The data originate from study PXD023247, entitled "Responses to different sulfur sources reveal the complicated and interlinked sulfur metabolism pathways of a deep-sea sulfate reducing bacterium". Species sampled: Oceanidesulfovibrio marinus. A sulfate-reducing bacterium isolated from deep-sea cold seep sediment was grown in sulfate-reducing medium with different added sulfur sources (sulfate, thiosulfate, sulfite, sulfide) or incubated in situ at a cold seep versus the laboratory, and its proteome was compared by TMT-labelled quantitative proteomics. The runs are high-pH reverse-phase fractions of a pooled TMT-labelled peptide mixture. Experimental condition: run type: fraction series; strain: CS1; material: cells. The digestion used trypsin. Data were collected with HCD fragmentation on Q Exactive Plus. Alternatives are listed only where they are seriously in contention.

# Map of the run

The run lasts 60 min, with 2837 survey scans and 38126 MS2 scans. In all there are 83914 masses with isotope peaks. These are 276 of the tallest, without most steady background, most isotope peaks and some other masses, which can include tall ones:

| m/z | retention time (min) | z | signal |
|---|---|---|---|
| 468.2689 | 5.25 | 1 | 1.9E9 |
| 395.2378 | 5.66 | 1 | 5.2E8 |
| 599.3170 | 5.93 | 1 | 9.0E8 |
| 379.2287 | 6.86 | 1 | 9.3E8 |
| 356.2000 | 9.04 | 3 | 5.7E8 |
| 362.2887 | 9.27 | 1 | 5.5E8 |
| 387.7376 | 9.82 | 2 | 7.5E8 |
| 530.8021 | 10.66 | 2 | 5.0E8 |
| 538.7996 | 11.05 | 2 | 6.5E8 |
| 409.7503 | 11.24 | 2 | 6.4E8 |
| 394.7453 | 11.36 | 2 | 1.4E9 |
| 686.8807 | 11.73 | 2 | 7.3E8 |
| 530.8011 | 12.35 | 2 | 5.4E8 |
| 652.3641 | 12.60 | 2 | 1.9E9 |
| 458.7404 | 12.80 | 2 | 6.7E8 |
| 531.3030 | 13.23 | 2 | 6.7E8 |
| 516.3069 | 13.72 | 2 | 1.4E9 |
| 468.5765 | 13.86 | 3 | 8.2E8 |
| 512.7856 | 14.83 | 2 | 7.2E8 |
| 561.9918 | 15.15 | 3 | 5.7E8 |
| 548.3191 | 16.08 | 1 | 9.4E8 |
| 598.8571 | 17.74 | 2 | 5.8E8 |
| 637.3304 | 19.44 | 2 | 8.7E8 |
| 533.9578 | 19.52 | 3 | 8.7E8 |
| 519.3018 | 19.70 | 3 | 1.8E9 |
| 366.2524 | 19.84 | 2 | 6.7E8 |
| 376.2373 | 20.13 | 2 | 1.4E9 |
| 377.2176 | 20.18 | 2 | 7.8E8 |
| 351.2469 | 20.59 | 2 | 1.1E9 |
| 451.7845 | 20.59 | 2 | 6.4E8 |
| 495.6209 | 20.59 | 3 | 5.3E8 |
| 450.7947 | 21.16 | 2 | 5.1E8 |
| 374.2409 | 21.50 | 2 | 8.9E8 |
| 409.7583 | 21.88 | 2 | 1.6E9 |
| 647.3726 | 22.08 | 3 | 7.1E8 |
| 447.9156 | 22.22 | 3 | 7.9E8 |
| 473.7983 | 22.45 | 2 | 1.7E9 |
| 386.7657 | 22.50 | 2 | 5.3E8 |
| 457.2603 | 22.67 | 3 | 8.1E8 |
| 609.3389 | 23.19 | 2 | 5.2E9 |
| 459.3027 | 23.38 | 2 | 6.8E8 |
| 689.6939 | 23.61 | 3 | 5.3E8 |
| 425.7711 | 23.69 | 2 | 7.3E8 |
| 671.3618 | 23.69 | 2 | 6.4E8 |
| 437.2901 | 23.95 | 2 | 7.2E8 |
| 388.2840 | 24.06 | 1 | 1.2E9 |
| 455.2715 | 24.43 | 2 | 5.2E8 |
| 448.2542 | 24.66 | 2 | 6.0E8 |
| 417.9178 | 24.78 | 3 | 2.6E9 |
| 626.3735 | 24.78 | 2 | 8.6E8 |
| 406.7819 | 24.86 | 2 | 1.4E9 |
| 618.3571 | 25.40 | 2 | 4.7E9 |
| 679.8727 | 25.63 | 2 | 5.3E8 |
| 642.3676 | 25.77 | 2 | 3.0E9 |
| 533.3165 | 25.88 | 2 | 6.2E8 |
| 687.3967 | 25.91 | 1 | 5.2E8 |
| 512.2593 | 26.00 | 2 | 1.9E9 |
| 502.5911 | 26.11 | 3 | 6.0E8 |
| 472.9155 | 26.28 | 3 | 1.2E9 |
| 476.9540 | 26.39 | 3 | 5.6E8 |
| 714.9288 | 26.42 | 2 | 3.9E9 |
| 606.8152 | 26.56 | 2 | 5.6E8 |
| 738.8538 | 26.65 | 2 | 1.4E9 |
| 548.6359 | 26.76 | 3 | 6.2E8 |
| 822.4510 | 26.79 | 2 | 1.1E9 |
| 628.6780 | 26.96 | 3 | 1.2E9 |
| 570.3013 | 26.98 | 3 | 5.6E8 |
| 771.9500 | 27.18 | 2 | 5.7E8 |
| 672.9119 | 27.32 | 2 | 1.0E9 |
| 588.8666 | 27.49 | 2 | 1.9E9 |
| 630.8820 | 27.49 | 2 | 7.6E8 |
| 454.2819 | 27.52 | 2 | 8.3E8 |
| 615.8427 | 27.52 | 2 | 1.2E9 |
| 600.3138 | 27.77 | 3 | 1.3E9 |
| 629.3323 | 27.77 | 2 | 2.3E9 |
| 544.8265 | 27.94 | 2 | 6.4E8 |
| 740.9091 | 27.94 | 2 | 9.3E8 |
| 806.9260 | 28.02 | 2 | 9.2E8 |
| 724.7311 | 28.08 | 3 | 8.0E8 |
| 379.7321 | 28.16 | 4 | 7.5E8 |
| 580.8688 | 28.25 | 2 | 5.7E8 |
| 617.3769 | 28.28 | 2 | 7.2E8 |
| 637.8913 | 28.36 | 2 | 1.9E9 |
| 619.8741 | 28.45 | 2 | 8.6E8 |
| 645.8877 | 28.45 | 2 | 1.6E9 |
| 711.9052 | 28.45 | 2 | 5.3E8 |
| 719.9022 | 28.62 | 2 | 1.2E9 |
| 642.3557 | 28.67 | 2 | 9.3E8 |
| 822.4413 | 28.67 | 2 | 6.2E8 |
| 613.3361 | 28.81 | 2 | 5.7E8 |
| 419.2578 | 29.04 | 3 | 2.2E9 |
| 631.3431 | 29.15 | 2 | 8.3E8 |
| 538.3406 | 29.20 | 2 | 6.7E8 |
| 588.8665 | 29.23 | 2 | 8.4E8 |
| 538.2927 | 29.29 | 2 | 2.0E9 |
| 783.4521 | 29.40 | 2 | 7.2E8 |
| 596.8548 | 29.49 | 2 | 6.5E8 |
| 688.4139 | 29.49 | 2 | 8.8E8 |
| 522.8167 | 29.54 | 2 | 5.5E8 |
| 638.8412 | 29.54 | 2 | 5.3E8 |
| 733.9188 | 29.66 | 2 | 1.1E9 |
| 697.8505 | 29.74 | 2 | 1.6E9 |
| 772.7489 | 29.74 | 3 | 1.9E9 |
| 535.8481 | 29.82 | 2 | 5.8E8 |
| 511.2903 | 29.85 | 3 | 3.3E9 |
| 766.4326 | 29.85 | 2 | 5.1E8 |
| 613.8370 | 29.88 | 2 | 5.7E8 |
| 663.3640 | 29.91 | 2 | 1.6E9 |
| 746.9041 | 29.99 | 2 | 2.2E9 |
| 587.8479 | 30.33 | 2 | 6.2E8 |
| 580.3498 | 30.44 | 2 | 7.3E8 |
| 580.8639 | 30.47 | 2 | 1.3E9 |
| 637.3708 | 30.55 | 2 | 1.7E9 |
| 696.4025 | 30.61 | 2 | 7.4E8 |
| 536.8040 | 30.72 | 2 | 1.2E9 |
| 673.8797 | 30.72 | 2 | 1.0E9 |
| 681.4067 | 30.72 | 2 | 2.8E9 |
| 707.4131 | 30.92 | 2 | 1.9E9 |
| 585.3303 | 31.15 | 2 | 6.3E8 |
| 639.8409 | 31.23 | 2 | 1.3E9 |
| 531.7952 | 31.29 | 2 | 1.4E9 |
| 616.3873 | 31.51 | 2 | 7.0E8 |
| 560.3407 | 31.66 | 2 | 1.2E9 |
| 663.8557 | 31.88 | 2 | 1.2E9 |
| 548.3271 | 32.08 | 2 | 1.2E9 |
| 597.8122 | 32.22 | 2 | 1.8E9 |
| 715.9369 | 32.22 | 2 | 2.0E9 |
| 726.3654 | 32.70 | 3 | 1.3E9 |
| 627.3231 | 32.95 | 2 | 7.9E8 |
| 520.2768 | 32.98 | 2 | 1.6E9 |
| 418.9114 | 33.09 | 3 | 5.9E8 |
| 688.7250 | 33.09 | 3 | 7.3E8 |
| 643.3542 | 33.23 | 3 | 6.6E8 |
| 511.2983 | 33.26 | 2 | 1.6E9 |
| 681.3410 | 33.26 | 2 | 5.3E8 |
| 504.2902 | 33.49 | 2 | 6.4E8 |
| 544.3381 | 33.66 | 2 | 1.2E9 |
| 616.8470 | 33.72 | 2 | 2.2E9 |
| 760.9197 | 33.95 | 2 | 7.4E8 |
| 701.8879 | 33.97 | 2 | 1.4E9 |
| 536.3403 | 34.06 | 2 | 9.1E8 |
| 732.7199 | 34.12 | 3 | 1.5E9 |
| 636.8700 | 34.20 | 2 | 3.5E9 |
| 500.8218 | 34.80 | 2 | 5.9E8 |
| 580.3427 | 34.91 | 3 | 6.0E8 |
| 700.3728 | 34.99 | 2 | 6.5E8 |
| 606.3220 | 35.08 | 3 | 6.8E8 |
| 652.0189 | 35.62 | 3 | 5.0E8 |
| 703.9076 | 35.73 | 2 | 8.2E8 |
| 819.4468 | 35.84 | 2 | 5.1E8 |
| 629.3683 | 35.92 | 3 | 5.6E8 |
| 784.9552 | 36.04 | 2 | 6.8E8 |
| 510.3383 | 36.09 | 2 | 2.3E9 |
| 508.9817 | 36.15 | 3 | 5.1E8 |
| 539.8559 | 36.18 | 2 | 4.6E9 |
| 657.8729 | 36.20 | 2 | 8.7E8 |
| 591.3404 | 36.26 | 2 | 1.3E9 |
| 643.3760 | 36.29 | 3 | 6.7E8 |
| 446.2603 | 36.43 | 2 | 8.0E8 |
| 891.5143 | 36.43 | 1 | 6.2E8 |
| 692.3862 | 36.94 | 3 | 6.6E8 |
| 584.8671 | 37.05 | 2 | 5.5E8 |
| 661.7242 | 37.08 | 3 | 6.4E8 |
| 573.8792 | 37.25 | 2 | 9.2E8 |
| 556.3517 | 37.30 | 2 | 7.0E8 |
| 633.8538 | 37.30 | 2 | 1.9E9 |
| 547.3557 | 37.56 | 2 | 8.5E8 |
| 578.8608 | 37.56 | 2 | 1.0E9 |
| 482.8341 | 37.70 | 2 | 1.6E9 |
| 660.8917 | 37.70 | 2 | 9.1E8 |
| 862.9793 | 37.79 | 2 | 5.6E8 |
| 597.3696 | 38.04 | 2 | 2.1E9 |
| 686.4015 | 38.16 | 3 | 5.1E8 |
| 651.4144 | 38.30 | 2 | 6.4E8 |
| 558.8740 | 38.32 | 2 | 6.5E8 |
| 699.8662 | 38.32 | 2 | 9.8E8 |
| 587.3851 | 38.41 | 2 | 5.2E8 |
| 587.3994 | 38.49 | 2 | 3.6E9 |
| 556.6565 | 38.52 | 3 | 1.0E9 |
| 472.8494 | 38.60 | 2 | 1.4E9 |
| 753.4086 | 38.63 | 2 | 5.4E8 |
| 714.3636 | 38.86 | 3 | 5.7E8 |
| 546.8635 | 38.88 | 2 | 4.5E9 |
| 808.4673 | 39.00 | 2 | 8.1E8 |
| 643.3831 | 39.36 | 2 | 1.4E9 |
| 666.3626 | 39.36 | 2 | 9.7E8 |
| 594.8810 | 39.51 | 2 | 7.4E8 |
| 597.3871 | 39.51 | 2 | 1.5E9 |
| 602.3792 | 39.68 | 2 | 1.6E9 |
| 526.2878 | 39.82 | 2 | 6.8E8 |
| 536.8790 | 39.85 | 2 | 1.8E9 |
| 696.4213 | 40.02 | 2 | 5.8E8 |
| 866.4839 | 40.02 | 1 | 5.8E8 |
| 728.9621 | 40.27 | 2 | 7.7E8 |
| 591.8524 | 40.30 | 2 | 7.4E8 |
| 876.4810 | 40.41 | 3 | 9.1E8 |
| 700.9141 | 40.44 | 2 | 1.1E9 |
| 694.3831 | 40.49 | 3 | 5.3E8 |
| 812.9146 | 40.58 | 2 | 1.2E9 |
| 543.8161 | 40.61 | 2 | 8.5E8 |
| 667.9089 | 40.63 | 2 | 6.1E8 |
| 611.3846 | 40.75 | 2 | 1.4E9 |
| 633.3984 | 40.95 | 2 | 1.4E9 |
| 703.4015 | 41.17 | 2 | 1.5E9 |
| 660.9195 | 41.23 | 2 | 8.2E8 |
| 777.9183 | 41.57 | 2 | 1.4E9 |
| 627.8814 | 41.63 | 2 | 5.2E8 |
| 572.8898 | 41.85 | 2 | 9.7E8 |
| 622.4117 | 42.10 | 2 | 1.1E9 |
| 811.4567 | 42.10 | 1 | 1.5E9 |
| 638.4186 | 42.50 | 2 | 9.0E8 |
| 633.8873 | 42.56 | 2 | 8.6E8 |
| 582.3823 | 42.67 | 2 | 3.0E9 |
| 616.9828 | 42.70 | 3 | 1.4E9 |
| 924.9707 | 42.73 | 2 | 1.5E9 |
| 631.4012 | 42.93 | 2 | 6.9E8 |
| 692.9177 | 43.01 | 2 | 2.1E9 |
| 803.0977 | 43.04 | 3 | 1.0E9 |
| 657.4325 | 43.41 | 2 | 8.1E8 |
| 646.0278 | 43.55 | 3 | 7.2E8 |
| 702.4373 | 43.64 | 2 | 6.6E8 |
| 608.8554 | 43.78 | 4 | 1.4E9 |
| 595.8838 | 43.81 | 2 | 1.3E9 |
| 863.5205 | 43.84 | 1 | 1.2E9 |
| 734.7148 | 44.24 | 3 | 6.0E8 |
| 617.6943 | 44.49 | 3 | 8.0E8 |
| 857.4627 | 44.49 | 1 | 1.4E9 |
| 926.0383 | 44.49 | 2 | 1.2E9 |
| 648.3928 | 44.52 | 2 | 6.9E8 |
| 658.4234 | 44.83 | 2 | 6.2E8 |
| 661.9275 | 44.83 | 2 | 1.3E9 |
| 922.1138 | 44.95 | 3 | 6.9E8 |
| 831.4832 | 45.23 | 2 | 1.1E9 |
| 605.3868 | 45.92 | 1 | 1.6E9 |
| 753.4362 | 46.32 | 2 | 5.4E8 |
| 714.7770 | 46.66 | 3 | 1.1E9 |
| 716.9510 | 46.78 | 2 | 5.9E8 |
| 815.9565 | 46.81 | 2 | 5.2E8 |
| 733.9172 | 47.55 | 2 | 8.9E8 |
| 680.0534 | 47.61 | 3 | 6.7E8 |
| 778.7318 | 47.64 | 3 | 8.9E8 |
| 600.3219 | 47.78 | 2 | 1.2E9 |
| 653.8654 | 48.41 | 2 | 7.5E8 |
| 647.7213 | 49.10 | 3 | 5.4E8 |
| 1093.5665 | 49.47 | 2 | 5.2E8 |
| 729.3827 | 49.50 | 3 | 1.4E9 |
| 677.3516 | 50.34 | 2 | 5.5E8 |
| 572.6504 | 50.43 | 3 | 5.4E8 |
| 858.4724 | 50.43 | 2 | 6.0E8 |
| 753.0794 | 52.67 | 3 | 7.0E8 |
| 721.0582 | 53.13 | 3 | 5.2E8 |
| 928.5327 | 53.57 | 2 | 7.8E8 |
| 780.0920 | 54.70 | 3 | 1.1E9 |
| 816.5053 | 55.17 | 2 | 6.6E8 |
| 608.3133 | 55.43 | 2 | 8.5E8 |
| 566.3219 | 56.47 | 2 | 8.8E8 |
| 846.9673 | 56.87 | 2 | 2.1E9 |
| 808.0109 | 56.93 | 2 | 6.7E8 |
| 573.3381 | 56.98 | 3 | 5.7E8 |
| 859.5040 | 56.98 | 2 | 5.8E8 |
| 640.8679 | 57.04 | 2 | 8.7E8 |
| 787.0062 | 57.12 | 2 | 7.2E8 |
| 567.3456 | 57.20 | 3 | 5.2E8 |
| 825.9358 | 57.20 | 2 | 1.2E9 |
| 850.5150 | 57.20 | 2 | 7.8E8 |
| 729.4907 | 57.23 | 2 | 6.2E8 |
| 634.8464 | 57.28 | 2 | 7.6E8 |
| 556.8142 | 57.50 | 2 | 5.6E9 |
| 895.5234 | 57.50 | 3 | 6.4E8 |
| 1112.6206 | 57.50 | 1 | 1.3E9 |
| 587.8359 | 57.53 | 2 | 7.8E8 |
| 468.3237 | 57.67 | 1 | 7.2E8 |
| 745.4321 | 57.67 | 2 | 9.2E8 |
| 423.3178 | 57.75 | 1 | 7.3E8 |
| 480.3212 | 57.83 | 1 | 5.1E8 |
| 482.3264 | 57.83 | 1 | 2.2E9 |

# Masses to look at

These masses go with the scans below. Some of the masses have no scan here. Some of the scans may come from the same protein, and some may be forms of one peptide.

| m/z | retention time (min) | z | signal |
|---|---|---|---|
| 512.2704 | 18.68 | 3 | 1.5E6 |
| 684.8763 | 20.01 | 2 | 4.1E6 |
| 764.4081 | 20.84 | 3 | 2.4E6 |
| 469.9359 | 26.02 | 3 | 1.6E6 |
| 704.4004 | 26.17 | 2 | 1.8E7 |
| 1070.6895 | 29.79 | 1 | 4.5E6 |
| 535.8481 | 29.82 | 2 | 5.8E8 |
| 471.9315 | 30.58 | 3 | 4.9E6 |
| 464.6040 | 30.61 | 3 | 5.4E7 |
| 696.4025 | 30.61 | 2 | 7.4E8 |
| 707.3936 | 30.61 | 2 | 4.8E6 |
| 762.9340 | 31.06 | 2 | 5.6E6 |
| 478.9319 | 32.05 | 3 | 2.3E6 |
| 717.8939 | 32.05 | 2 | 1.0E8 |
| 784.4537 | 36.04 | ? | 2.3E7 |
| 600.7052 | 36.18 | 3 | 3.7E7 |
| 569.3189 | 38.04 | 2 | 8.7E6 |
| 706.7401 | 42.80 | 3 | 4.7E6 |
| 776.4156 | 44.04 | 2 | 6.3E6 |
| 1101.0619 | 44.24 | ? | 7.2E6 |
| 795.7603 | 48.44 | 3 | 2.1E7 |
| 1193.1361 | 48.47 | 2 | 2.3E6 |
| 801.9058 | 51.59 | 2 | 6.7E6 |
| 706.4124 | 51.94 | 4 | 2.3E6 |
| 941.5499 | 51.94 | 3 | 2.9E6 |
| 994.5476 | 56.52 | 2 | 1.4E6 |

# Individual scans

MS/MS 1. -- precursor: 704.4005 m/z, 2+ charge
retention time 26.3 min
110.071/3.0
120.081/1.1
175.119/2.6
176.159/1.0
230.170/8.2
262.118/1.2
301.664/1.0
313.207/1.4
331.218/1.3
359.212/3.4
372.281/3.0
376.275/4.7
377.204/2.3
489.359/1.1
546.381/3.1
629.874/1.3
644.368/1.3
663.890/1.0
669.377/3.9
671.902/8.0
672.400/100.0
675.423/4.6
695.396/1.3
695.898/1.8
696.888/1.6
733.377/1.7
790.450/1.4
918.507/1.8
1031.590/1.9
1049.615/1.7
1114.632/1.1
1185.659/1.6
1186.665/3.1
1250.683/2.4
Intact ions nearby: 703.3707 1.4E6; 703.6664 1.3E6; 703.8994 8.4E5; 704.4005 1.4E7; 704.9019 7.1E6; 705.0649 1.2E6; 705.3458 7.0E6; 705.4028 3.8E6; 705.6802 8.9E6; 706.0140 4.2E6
Proposed peptide: (+229.16)-M(+15.99)IQDEGLK(+229.16) (very likely)
Assigned peaks: 672.400 (parent-CH4SO^2+), 230.170 (tag ion), 376.275 (y1), 675.423 (y4), 669.377 (b4-CH4SO), 546.381 (y3), 377.204 (b1), 1031.590 (y7), 918.507 (y6), 695.898 (parent-H2O^2+ iso1), 733.377 (b4), 790.450 (y5), 695.396 (parent-H2O^2+), 489.359 (y2)

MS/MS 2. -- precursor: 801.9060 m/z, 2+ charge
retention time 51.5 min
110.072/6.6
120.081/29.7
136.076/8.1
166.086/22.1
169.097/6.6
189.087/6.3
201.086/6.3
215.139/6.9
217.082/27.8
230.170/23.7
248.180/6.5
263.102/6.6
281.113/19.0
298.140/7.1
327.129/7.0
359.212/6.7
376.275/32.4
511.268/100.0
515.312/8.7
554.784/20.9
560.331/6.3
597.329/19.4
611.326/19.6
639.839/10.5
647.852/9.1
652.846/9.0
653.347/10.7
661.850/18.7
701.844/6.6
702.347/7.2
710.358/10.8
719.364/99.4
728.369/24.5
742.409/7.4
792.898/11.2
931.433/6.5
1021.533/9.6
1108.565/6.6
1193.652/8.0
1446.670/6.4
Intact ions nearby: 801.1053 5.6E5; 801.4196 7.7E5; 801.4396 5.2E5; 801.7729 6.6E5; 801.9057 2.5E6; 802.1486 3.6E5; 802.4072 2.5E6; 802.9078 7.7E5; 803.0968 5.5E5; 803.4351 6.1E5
Proposed peptide: (+229.16)-ERPFFDSLTDF (near certain)
Assigned peaks: 511.268 (b6^2+), 719.364 (b10^2+), 120.081 (immonium F), 217.082 (int. TD), 230.170 (tag ion), 166.086 (y1), 554.784 (b7^2+), 611.326 (b8^2+), 281.113 (y2), 661.850 (b9^2+), 792.898 (parent-H2O^2+), 710.358 (b10-H2O^2+), 653.347 (b9-H2O^2+ iso1), 1021.533 (b6), 652.846 (b9-H2O^2+), 515.312 (b2), 742.409 (b4-NH3), 215.139 (int. LT), 359.212 (b1), 1108.565 (b7), 263.102 (y2-H2O), 189.087 (int. TD-CO)

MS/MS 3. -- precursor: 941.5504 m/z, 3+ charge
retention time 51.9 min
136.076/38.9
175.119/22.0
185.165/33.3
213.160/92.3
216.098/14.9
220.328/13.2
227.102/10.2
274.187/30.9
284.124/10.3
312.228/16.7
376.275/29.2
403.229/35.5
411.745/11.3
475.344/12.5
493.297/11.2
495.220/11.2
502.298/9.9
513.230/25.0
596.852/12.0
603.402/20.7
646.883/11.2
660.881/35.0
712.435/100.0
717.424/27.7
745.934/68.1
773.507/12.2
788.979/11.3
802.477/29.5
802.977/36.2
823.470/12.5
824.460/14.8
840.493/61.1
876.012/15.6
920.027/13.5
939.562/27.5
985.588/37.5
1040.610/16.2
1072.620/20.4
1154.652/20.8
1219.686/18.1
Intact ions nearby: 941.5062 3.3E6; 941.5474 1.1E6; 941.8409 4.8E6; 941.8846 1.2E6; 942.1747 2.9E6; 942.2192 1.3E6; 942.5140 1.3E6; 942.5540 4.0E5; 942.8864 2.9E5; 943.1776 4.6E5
Proposed peptide: (+229.16)-K(+229.16)EFEVTQLGIFSPDAVQVK(+229.16) (near certain)
Assigned peaks: 745.934 (b9^2+), 985.588 (y7), 802.977 (b10^2+ iso1), 660.881 (b7^2+), 802.477 (b10^2+), 376.275 (y1), 717.424 (b8^2+), 603.402 (y3), 1072.620 (y8), 1219.686 (y9), 876.012 (b11^2+), 475.344 (y2), 773.507 (y5), 596.852 (b6^2+), 493.297 (y7^2+), 284.124 (int. PDA)

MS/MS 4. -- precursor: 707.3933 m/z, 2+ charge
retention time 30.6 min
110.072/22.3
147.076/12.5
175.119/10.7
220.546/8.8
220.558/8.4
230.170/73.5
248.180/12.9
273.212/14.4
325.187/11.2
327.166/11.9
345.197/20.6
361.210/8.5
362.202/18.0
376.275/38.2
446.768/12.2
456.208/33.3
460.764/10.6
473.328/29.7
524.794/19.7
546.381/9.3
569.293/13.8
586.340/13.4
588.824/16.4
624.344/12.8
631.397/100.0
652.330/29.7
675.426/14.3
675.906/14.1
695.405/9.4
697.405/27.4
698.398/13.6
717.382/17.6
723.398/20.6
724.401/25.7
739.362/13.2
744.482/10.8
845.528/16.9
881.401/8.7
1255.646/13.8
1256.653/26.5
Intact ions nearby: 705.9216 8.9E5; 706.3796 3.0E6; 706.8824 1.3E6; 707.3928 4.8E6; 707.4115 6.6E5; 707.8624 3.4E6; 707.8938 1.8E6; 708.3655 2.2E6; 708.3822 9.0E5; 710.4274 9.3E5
Proposed peptide: (+229.16)-MIQDEGLK(+229.16) with a sodium ion in place of a proton (+21.982 Da) (unlocalised) (toss-up)
Assigned peaks: 230.170 (tag ion), 376.275 (y1), 697.405 (y4), 717.382 (b4), 546.381 (y3), 361.210 (b1)

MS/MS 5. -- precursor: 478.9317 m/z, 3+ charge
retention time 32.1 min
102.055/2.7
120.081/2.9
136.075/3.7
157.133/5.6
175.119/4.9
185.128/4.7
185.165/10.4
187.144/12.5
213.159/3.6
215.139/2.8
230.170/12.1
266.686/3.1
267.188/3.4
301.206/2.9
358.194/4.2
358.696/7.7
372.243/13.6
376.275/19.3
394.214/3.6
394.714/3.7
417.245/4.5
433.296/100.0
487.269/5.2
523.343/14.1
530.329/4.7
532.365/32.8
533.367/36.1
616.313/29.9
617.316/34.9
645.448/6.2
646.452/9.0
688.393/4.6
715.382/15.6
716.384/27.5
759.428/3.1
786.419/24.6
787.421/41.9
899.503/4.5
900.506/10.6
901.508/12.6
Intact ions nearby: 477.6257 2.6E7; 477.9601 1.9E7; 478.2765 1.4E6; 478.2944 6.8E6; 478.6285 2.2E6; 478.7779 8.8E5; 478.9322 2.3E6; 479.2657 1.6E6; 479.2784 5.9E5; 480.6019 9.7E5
Proposed peptide: (+229.16)-AAPYDSALLER (very likely)
Assigned peaks: 372.243 (b2), 230.170 (tag ion), 175.119 (y1), 530.329 (y4), 688.393 (y6), 417.245 (y3), 136.075 (immonium Y), 301.206 (b1), 102.055 (immonium E)
Likely co-fragmented peptide: (+229.16)-AGEEVALVGK(+229.16), 3+, precursor 477.63. Ions: 376.275 (y1), 433.296 (y2), 487.269 (b3), 532.365 (y3), 616.313 (b4), 645.448 (y4), 715.382 (b5), 786.419 (b6), 899.503 (b7)

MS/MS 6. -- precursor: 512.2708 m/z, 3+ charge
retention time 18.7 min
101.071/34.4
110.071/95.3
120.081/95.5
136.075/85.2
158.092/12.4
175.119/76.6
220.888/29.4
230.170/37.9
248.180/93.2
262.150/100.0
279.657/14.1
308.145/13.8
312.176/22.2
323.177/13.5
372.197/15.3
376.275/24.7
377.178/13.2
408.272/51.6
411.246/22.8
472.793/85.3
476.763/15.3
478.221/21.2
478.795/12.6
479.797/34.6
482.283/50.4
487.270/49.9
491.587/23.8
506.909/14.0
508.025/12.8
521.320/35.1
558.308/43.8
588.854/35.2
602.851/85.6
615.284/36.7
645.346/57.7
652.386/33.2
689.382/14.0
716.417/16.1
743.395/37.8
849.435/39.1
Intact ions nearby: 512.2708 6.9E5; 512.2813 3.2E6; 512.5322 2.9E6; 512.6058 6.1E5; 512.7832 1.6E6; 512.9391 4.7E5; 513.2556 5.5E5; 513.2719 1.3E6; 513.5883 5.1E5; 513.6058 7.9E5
Proposed peptide: (+229.16)-EQAQGFYAVHR (near certain)
Assigned peaks: 120.081 (immonium F), 110.071 (immonium H), 136.075 (immonium Y), 175.119 (y1), 645.346 (y5), 482.283 (y4), 487.270 (b2), 558.308 (b3), 849.435 (y7), 230.170 (tag ion), 101.071 (immonium Q), 411.246 (y3), 312.176 (y2), 323.177 (y5^2+), 158.092 (y1-NH3)

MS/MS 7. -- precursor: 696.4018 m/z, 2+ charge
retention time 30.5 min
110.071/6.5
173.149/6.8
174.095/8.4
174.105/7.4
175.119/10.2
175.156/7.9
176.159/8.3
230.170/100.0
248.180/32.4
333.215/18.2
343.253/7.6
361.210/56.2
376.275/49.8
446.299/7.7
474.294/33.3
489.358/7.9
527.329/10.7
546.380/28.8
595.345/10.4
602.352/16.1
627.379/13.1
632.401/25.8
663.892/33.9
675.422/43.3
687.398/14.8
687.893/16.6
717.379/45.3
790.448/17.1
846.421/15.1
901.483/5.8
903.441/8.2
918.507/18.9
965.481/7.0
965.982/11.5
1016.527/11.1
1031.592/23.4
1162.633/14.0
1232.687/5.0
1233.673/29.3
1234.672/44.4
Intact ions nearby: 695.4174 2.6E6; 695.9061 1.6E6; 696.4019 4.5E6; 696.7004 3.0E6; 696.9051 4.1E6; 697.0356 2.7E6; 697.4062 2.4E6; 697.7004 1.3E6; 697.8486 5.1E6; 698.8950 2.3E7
Against scan 1, the neutral mass is about 16.00 Da lighter. Recurring here: that scan's y1, y2, y3, y4, y5, y6 and y7. Shifted by that mass: that scan's b1 to 361.210, b4 to 717.379.
Proposed peptide: (+229.16)-MIQDEGLK(+229.16) (near certain)
Assigned peaks: 230.170 (tag ion), 361.210 (b1), 376.275 (y1), 717.379 (b4), 675.422 (y4), 474.294 (b2), 546.380 (y3), 1031.592 (y7), 918.507 (y6), 333.215 (a1), 790.448 (y5), 687.893 (parent-NH3^2+), 602.352 (b3), 846.421 (b5), 687.398 (parent-H2O^2+), 1016.527 (b7), 903.441 (b6), 489.358 (y2), 446.299 (a2), 901.483 (y6-NH3)

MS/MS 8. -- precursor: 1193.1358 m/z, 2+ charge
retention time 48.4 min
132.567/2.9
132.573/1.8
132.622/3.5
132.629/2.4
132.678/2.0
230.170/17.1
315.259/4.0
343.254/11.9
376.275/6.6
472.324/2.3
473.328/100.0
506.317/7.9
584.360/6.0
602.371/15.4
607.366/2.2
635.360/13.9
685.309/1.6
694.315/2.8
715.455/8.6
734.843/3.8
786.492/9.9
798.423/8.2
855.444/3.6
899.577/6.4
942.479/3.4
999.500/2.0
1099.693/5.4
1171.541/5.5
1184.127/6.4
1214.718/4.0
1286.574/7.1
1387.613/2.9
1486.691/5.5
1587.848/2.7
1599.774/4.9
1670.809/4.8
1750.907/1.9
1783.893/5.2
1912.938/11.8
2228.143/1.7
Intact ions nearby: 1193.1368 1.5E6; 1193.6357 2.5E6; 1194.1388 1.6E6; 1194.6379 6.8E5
Proposed peptide: (+229.16)-LYEYGSGGDDTVLALEPK(+229.16) (near certain)
Assigned peaks: 473.328 (y2), 230.170 (tag ion), 602.371 (y3), 635.360 (b3), 343.254 (b1), 1912.938 (b16), 786.492 (y5), 715.455 (y4), 798.423 (b4), 506.317 (b2), 1286.574 (b10), 376.275 (y1), 899.577 (y6), 1184.127 (parent-H2O^2+), 584.360 (y3-H2O), 1171.541 (b9), 1486.691 (b12), 1099.693 (y8), 1783.893 (b15), 1599.774 (b13), 1670.809 (b14), 315.259 (a1), 1214.718 (y9), 855.444 (b5), 942.479 (b6), 1387.613 (b11), 1587.848 (y14), 607.366 (a3), 999.500 (b7), 1750.907 (y15)

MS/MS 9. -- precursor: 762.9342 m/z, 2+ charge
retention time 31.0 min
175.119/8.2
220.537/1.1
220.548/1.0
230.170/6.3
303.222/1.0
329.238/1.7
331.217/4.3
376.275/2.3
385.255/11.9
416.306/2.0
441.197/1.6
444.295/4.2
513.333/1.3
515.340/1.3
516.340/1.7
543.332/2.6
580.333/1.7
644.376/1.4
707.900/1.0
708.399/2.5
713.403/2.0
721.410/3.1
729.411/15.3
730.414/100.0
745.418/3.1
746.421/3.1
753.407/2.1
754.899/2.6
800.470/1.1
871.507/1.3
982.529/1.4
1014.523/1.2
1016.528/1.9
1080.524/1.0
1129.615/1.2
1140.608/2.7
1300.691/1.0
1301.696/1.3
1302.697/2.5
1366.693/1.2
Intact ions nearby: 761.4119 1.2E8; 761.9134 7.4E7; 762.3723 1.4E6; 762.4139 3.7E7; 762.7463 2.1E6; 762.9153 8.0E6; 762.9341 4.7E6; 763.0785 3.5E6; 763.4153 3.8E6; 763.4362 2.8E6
Proposed peptide: (+229.16)-VVDGTVAPGDPIR (near certain)
Assigned peaks: 385.255 (y3), 175.119 (y1), 230.170 (tag ion), 1140.608 (b10), 543.332 (b3), 329.238 (b1), 982.529 (y10), 515.340 (a3), 871.507 (b7), 800.470 (b6), 1080.524 (y11-NH3)

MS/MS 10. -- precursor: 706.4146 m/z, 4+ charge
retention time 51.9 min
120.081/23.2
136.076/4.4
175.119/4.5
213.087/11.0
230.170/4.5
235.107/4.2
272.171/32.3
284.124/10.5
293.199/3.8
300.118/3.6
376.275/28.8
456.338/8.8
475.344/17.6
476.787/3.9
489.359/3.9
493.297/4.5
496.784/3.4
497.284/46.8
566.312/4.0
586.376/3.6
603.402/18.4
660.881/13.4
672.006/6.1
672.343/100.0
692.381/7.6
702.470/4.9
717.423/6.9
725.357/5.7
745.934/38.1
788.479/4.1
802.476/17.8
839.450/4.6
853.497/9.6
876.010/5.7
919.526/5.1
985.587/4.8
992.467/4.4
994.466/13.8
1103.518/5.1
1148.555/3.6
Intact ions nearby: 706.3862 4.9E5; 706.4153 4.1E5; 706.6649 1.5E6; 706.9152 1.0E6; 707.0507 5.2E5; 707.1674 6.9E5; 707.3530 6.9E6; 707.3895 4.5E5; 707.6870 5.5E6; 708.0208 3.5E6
The same neutral mass as scan 3, in a different charge state and at about the same time. Shared peaks include that scan's b9^2+, b10^2+, b11^2+, y1, y2, y3, y7 and y7^2+.
Proposed peptide: (+229.16)-K(+229.16)EFEVTQLGIFSPDAVQVK(+229.16) (near certain)
Assigned peaks: 745.934 (b9^2+), 376.275 (y1), 120.081 (immonium F), 603.402 (y3), 802.476 (b10^2+), 475.344 (y2), 660.881 (b7^2+), 284.124 (int. PDA), 717.423 (b8^2+), 876.010 (b11^2+), 919.526 (b12^2+), 702.470 (y4), 985.587 (y7), 230.170 (tag ion), 493.297 (y7^2+), 586.376 (y3-NH3), 300.118 (int. SPD)

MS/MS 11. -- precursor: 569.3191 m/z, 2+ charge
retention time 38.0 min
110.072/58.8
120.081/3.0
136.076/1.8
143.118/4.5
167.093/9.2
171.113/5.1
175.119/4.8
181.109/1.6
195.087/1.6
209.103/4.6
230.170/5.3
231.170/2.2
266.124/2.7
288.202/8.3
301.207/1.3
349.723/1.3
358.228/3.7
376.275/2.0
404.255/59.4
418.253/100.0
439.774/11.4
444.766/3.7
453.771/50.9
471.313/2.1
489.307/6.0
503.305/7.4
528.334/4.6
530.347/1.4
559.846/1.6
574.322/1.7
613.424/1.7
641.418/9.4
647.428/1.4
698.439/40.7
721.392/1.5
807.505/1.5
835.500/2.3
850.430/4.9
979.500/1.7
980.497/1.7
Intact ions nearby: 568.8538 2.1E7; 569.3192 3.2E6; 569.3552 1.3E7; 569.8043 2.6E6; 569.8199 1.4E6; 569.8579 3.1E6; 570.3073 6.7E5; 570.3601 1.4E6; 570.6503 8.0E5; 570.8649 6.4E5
Proposed peptide: (+229.16)-AIC(+57.02)FEIR (likely)
Assigned peaks: 288.202 (y2), 230.170 (tag ion), 850.430 (b5), 175.119 (y1), 120.081 (immonium F), 574.322 (b3), 721.392 (b4), 301.207 (b1)

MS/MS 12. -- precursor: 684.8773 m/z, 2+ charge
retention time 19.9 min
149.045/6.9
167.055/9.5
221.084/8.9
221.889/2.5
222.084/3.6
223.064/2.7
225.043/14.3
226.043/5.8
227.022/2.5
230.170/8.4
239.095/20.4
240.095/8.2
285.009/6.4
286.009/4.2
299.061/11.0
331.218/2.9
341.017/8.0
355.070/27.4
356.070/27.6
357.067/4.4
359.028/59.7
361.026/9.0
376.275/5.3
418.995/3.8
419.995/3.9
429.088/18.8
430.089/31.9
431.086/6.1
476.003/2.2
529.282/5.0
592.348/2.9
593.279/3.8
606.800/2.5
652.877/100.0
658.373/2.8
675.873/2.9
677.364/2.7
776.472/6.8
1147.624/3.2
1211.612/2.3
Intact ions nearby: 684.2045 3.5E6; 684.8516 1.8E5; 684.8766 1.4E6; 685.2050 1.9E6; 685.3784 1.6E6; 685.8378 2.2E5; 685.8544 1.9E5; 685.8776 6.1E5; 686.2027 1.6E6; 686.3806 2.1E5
Proposed peptide: (+229.16)-TM(+15.99)DALSEK(+229.16) (very likely)
Assigned peaks: 652.877 (parent-CH4SO^2+), 230.170 (tag ion), 776.472 (y5), 376.275 (y1), 529.282 (b3-CH4SO), 593.279 (b3), 592.348 (y3), 331.218 (b1), 675.873 (parent-H2O^2+)

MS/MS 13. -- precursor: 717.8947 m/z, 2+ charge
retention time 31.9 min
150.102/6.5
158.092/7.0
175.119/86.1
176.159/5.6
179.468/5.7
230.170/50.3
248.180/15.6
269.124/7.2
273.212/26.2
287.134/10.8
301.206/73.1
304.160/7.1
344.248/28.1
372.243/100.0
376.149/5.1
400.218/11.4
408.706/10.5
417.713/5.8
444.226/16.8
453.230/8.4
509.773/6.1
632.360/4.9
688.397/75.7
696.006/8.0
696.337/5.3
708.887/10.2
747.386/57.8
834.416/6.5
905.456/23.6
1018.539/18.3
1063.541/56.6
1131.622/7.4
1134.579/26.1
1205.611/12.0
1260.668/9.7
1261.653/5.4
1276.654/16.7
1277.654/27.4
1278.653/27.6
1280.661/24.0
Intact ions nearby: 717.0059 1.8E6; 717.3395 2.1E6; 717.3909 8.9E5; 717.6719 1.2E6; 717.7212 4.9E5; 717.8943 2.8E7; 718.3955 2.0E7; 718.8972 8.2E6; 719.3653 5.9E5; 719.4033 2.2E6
Same neutral mass as scan 5, at another charge and at about the same time. Recurring here: scan 5's b1, b2, y1 and y6.
Proposed peptide: (+229.16)-AAPYDSALLER (near certain)
Assigned peaks: 372.243 (b2), 175.119 (y1), 688.397 (y6), 301.206 (b1), 747.386 (b5), 1063.541 (y9), 230.170 (tag ion), 344.248 (a2), 273.212 (a1), 1134.579 (y10), 905.456 (b7), 1018.539 (b8), 400.218 (y3-NH3), 287.134 (y2-NH3), 708.887 (parent-H2O^2+), 1260.668 (b10), 1131.622 (b9), 304.160 (y2), 158.092 (y1-NH3), 834.416 (b6), 376.149 (int. PYD), 632.360 (b4)

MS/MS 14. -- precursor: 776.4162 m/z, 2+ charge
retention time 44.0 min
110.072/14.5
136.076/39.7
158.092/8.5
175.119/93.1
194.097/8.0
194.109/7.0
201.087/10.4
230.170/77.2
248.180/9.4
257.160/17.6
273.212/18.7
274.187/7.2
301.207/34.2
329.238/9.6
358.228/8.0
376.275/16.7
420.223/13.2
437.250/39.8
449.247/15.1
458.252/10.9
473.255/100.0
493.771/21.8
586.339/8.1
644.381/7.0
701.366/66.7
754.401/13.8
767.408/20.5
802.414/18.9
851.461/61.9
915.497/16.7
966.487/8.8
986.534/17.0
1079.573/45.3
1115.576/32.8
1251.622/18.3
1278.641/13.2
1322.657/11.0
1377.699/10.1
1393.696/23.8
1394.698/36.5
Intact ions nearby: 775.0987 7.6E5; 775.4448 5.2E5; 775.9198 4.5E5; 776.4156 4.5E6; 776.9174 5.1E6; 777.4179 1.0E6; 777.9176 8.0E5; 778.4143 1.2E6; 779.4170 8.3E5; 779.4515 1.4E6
Proposed peptide: (+229.16)-AGDLDTLAEYVR (near certain)
Assigned peaks: 473.255 (b3), 175.119 (y1), 230.170 (tag ion), 701.366 (b5), 851.461 (y7), 1079.573 (y9), 437.250 (y3), 136.076 (immonium Y), 301.207 (b1), 1115.576 (b9), 767.408 (parent-H2O^2+), 802.414 (b6), 273.212 (a1), 1251.622 (y11), 257.160 (y2-NH3), 986.534 (b8), 915.497 (b7), 420.223 (y3-NH3), 1278.641 (b10), 201.087 (int. AE), 1377.699 (b11), 966.487 (y8), 158.092 (y1-NH3), 586.339 (b4), 358.228 (b2), 274.187 (y2)

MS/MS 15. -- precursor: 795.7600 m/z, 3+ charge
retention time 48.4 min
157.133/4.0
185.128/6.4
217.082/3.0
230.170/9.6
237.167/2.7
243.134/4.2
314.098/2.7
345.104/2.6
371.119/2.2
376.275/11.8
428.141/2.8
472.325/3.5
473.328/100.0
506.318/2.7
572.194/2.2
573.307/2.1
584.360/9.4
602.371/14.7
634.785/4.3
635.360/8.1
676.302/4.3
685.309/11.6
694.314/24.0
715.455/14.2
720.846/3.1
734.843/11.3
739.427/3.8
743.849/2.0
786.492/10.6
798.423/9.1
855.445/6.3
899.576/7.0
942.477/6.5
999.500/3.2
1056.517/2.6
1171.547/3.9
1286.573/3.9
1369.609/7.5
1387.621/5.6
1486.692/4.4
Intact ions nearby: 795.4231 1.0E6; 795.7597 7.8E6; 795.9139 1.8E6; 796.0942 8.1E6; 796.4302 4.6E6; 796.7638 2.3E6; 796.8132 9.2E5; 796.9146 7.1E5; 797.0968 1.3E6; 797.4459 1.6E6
Same neutral mass as scan 8, at another charge and at about the same time. Recurring here: that scan's b11, b12, y1, y2, y3, y4, y5 and y6.
Proposed peptide: (+229.16)-LYEYGSGGDDTVLALEPK(+229.16) (near certain)
Assigned peaks: 473.328 (y2), 602.371 (y3), 715.455 (y4), 376.275 (y1), 786.492 (y5), 230.170 (tag ion), 584.360 (y3-H2O), 798.423 (b4), 635.360 (b3), 1369.609 (b11-H2O), 899.576 (y6), 942.477 (b6), 185.128 (int. LA), 855.445 (b5), 1387.621 (b11), 1486.692 (b12), 243.134 (int. LE), 157.133 (int. LA-CO), 1286.573 (b10), 1171.547 (b9), 999.500 (b7), 217.082 (int. DT), 237.167 (y2^2+), 506.318 (b2), 345.104 (int. GGDD), 1056.517 (b8)

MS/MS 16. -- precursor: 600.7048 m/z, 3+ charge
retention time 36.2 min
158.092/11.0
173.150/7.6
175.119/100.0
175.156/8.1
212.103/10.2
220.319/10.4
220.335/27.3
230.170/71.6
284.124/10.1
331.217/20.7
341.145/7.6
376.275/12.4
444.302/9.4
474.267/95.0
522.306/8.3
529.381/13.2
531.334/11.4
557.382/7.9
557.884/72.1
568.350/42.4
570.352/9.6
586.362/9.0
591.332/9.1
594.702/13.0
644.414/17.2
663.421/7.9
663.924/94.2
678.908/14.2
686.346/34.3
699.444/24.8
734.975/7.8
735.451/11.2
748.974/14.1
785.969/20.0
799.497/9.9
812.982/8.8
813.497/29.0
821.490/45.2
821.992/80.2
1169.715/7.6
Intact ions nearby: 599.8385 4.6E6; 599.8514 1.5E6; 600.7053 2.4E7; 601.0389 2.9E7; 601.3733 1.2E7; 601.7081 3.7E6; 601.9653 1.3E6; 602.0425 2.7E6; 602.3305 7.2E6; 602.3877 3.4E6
Proposed peptide: (+229.16)-TLSIIK(+229.16)PDAVER (near certain)
Assigned peaks: 175.119 (y1), 474.267 (y4), 663.924 (b8^2+), 557.884 (b6^2+), 230.170 (tag ion), 686.346 (y6), 813.497 (b11^2+), 699.444 (b9^2+), 331.217 (b1), 644.414 (b4), 678.908 (y10^2+), 748.974 (b10^2+), 594.702 (parent-H2O^3+), 531.334 (b3), 735.451 (y11^2+), 158.092 (y1-NH3), 284.124 (int. PDA), 444.302 (b2), 522.306 (y7^2+)

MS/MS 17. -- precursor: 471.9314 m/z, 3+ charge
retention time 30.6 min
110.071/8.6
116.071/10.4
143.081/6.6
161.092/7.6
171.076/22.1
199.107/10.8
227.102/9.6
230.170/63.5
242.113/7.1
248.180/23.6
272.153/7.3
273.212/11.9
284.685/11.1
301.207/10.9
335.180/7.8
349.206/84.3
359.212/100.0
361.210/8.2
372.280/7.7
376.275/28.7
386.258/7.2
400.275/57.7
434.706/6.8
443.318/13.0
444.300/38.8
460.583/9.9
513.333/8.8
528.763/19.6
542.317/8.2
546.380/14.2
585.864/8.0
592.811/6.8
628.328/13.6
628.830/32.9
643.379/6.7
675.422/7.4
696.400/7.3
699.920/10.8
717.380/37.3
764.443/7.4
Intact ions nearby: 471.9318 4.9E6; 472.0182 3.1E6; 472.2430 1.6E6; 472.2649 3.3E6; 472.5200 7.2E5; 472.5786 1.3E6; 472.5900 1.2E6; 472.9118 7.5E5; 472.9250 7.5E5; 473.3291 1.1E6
Against scan 7, the neutral mass is about 21.98 Da heavier. The peaks in common include that scan's b1, b4, y1 and y3.
Proposed peptide: (+229.16)-MIQDEGLK(+229.16) plus a sodium ion in place of a proton (+21.982 Da), site not determined (very likely)
Assigned peaks: 349.206 (y4^2+), 230.170 (tag ion), 717.380 (b4), 376.275 (y1), 546.380 (y3), 361.210 (b1)

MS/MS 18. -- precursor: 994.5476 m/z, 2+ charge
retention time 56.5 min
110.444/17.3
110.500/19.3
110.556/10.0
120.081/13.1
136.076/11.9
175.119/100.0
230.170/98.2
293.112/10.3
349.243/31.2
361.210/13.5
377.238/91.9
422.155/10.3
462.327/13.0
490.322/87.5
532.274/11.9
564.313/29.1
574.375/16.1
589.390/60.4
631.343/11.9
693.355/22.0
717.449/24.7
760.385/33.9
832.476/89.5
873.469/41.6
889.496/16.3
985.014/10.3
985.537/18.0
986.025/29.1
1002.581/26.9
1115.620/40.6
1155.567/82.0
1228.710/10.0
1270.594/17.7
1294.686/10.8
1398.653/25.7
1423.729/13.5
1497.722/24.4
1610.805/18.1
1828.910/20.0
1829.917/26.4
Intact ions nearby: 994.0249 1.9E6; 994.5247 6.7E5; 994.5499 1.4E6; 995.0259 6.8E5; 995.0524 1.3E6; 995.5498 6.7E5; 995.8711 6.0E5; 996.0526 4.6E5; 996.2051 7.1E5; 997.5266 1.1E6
Proposed peptide: (+229.16)-MGNVEIPQEAFLAALR (very likely)
Assigned peaks: 175.119 (y1), 230.170 (tag ion), 873.469 (b6), 1115.620 (y10), 760.385 (b5), 986.025 (parent-NH3^2+), 985.537 (parent-H2O^2+), 361.210 (b1), 120.081 (immonium F), 532.274 (b3), 631.343 (b4), 1228.710 (y11)
Likely co-fragmented peptide: (+229.16)-FLVQDGIYEEFLER, 2+, precursor 994.02. Ions: 490.322 (b2), 564.313 (y4), 589.390 (b3), 693.355 (y5), 717.449 (b4), 832.476 (b5), 889.496 (b6), 1002.581 (b7), 1155.567 (y9), 1270.594 (y10), 1294.686 (b9), 1398.653 (y11), 1423.729 (b10), 1497.722 (y12), 1610.805 (y13)

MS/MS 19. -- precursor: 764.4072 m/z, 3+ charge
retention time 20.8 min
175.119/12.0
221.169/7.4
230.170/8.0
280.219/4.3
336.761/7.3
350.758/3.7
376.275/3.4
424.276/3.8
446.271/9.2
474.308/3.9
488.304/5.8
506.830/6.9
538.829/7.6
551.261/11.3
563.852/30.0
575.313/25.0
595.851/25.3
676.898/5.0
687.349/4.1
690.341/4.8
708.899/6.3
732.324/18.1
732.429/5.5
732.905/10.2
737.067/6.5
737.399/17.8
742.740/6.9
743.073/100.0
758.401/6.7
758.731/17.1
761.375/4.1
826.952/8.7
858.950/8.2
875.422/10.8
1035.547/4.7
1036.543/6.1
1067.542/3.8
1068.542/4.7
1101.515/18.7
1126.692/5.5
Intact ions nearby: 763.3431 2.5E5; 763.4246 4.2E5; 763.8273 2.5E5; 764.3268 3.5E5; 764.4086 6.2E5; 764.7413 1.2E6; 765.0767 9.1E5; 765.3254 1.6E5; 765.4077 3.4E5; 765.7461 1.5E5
Proposed peptide: (+229.16)-K(+229.16)LM(+15.99)GATNPENADEGTIR (near certain)
Assigned peaks: 743.073 (parent-CH4SO^3+), 595.851 (b7^2+), 575.313 (y5), 1101.515 (y10), 758.731 (parent-NH3^3+), 175.119 (y1), 551.261 (y10^2+), 875.422 (y8), 446.271 (y4), 858.950 (b12^2+), 230.170 (tag ion), 538.829 (b6^2+), 758.401 (parent-H2O^3+), 708.899 (b9^2+), 488.304 (b5^2+), 1126.692 (b7-CH4SO), 690.341 (y6), 761.375 (y7), 424.276 (b3^2+), 350.758 (b2^2+)

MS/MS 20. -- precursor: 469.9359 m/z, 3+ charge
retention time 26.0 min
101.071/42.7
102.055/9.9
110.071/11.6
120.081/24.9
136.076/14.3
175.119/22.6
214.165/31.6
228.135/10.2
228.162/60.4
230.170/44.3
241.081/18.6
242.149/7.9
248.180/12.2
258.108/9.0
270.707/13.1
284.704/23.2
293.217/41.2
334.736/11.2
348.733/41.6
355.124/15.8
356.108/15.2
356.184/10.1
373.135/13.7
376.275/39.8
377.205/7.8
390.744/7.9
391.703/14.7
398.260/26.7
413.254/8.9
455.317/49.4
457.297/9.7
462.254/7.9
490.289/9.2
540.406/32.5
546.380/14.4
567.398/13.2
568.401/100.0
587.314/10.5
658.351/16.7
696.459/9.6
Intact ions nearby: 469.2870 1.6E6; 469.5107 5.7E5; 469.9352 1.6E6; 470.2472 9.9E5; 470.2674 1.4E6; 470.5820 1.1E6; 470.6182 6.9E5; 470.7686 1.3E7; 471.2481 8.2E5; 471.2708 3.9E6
Same neutral mass as scan 1, in a different charge state and at about the same time. The peaks in common include that scan's b1, y1 and y3.
Proposed peptide: (+229.16)-M(+15.99)IQDEGLK(+229.16) (very likely)
Assigned peaks: 230.170 (tag ion), 101.071 (immonium Q), 376.275 (y1), 546.380 (y3), 102.055 (immonium E), 490.289 (b2), 377.205 (b1)

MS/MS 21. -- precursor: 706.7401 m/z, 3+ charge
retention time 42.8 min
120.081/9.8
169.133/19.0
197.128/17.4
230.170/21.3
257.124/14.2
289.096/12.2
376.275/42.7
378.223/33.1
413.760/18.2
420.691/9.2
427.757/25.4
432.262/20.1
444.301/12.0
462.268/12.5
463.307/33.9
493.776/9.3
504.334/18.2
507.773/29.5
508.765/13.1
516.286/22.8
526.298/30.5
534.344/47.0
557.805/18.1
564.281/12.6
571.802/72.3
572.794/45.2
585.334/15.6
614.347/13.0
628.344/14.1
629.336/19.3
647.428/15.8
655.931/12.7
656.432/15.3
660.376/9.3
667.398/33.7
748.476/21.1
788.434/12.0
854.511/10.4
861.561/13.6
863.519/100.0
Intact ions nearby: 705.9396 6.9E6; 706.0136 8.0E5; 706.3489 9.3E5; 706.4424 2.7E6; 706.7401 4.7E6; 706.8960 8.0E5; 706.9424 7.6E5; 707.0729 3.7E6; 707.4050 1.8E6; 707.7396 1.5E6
Proposed peptide: (+229.16)-AFHLGVC(+57.02)QIPVYQK(+229.16) (near certain)
Assigned peaks: 863.519 (y5), 571.802 (b8^2+), 376.275 (y1), 667.398 (y3), 378.223 (b5^2+), 507.773 (b7^2+), 427.757 (b6^2+), 230.170 (tag ion), 432.262 (y5^2+), 169.133 (int. PV-CO), 504.334 (y2), 197.128 (int. PV), 585.334 (b3), 628.344 (b9^2+), 289.096 (int. C(+57.02)Q), 854.511 (b6), 120.081 (immonium F)

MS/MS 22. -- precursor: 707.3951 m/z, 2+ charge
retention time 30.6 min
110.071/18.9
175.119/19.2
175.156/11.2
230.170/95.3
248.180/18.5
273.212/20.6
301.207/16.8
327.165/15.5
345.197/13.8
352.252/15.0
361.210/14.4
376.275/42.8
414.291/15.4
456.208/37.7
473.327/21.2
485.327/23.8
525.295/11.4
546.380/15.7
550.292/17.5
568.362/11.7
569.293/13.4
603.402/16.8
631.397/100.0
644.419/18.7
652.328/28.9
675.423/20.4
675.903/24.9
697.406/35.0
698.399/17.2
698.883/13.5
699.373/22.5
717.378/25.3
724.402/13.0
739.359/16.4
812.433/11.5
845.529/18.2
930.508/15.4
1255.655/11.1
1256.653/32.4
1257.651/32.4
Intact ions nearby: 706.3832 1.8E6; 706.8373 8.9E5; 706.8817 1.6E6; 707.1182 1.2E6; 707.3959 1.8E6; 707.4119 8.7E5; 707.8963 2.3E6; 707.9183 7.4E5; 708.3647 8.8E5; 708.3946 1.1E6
The same neutral mass as scan 17, in a different charge state and at about the same time. Shared peaks include scan 17's b1, b4, y1 and y3.
Proposed peptide: (+229.16)-MIQDEGLK(+229.16) + a sodium ion in place of a proton (+21.982 Da) (site open) (very likely)
Assigned peaks: 230.170 (tag ion), 376.275 (y1), 697.406 (y4), 717.378 (b4), 699.373 (b4-H2O), 546.380 (y3), 361.210 (b1), 698.883 (parent-NH3^2+), 812.433 (y5)

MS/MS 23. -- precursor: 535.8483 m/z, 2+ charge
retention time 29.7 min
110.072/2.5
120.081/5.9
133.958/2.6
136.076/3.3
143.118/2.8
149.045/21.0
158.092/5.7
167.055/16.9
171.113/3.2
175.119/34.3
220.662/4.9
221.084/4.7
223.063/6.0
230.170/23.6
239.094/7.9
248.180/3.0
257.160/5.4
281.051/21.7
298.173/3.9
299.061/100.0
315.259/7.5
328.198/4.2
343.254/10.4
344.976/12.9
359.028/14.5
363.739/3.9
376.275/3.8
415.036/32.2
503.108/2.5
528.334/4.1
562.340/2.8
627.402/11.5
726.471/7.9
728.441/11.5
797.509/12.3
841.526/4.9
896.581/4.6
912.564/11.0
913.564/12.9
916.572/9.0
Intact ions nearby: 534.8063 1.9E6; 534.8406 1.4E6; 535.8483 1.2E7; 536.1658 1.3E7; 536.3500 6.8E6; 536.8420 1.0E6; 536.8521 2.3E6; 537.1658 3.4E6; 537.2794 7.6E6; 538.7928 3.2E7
Proposed peptide: (+229.16)-IGAGVVAVR (near certain)
Assigned peaks: 175.119 (y1), 230.170 (tag ion), 797.509 (b7), 627.402 (b5), 728.441 (y8), 343.254 (b1), 726.471 (b6), 315.259 (a1), 158.092 (y1-NH3), 257.160 (y2-NH3), 896.581 (b8), 328.198 (y3-NH3), 528.334 (b4)

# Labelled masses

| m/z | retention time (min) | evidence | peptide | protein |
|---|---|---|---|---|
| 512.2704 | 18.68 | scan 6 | (+229.16)-EQAQGFYAVHR | ndk |
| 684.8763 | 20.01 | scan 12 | (+229.16)-TM(+15.99)DALSEK(+229.16) | HDOD domain-containing protein (A0A6P1ZIU6) |
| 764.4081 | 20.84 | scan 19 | (+229.16)-K(+229.16)LM(+15.99)GATNPENADEGTIR | ndk |
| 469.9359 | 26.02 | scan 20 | (+229.16)-M(+15.99)IQDEGLK(+229.16) | ndk |
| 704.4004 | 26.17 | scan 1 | (+229.16)-M(+15.99)IQDEGLK(+229.16) | ndk |
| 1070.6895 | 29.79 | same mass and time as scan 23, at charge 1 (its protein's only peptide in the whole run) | (+229.16)-IGAGVVAVR | Flavodoxin family protein (A0A6P1ZI48) (rests on one peptide) |
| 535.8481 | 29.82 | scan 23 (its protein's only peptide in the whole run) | (+229.16)-IGAGVVAVR | Flavodoxin family protein (A0A6P1ZI48) (rests on one peptide) |
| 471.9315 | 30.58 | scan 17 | (+229.16)-MIQDEGLK(+229.16) with a sodium ion in place of a proton (+21.982 Da) (unlocalised) | ndk |
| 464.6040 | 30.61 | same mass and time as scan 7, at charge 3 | (+229.16)-MIQDEGLK(+229.16) | ndk |
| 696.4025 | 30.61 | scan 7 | (+229.16)-MIQDEGLK(+229.16) | ndk |
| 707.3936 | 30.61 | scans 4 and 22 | (+229.16)-MIQDEGLK(+229.16) and a sodium ion in place of a proton (+21.982 Da), position not fixed by the fragments | ndk |
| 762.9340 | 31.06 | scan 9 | (+229.16)-VVDGTVAPGDPIR | lepA |
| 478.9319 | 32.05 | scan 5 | (+229.16)-AAPYDSALLER | Nitrilase (A0ABX6NGA2) |
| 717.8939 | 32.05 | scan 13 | (+229.16)-AAPYDSALLER | Nitrilase (A0ABX6NGA2) |
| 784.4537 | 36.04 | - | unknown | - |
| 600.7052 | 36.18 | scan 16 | (+229.16)-TLSIIK(+229.16)PDAVER | ndk |
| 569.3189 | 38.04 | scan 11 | (+229.16)-AIC(+57.02)FEIR (uncertain) | Nitrilase (A0ABX6NGA2), if the peptide is right |
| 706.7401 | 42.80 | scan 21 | (+229.16)-AFHLGVC(+57.02)QIPVYQK(+229.16) | Nitrilase (A0ABX6NGA2) |
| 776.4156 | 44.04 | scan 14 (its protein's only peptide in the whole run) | (+229.16)-AGDLDTLAEYVR | TraB/GumN family protein (A0ABX6NF07) (rests on one peptide) |
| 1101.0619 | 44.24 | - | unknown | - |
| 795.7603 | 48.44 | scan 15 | (+229.16)-LYEYGSGGDDTVLALEPK(+229.16) | HDOD domain-containing protein (A0A6P1ZIU6) |
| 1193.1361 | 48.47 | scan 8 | (+229.16)-LYEYGSGGDDTVLALEPK(+229.16) | HDOD domain-containing protein (A0A6P1ZIU6) |
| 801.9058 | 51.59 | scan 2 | (+229.16)-ERPFFDSLTDF | ndk |
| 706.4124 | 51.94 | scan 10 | (+229.16)-K(+229.16)EFEVTQLGIFSPDAVQVK(+229.16) | lepA |
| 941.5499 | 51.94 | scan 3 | (+229.16)-K(+229.16)EFEVTQLGIFSPDAVQVK(+229.16) | lepA |
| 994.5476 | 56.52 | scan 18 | (+229.16)-MGNVEIPQEAFLAALR | lepA |

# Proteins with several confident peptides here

- Scans 1, 2, 6, 7, 16, 17, 19, 20 and 22: 5 peptides of Nucleoside diphosphate kinase (ndk, A0A6P1ZEC6). These scans cover residues 5-16, 25-32, 44-65 and 87-103 of its 139 residues. Scan 4 may belong here too.
- Scans 3, 9, 10 and 18: 3 peptides of Elongation factor 4 (lepA, A0A6P1ZBW1). These scans cover residues 215-227, 233-251 and 582-597 of its 601 residues.
- Scans 5, 13 and 21: 2 peptides of Nitrilase (E8L03_09590, A0ABX6NGA2). These scans cover residues 2-15 and 237-247 of its 269 residues. Scan 11 may belong here too.
- Scans 8, 12 and 15: 2 peptides of HDOD domain-containing protein (DQK91_12925, A0A6P1ZIU6). These scans cover residues 229-246 and 261-268 of its 278 residues.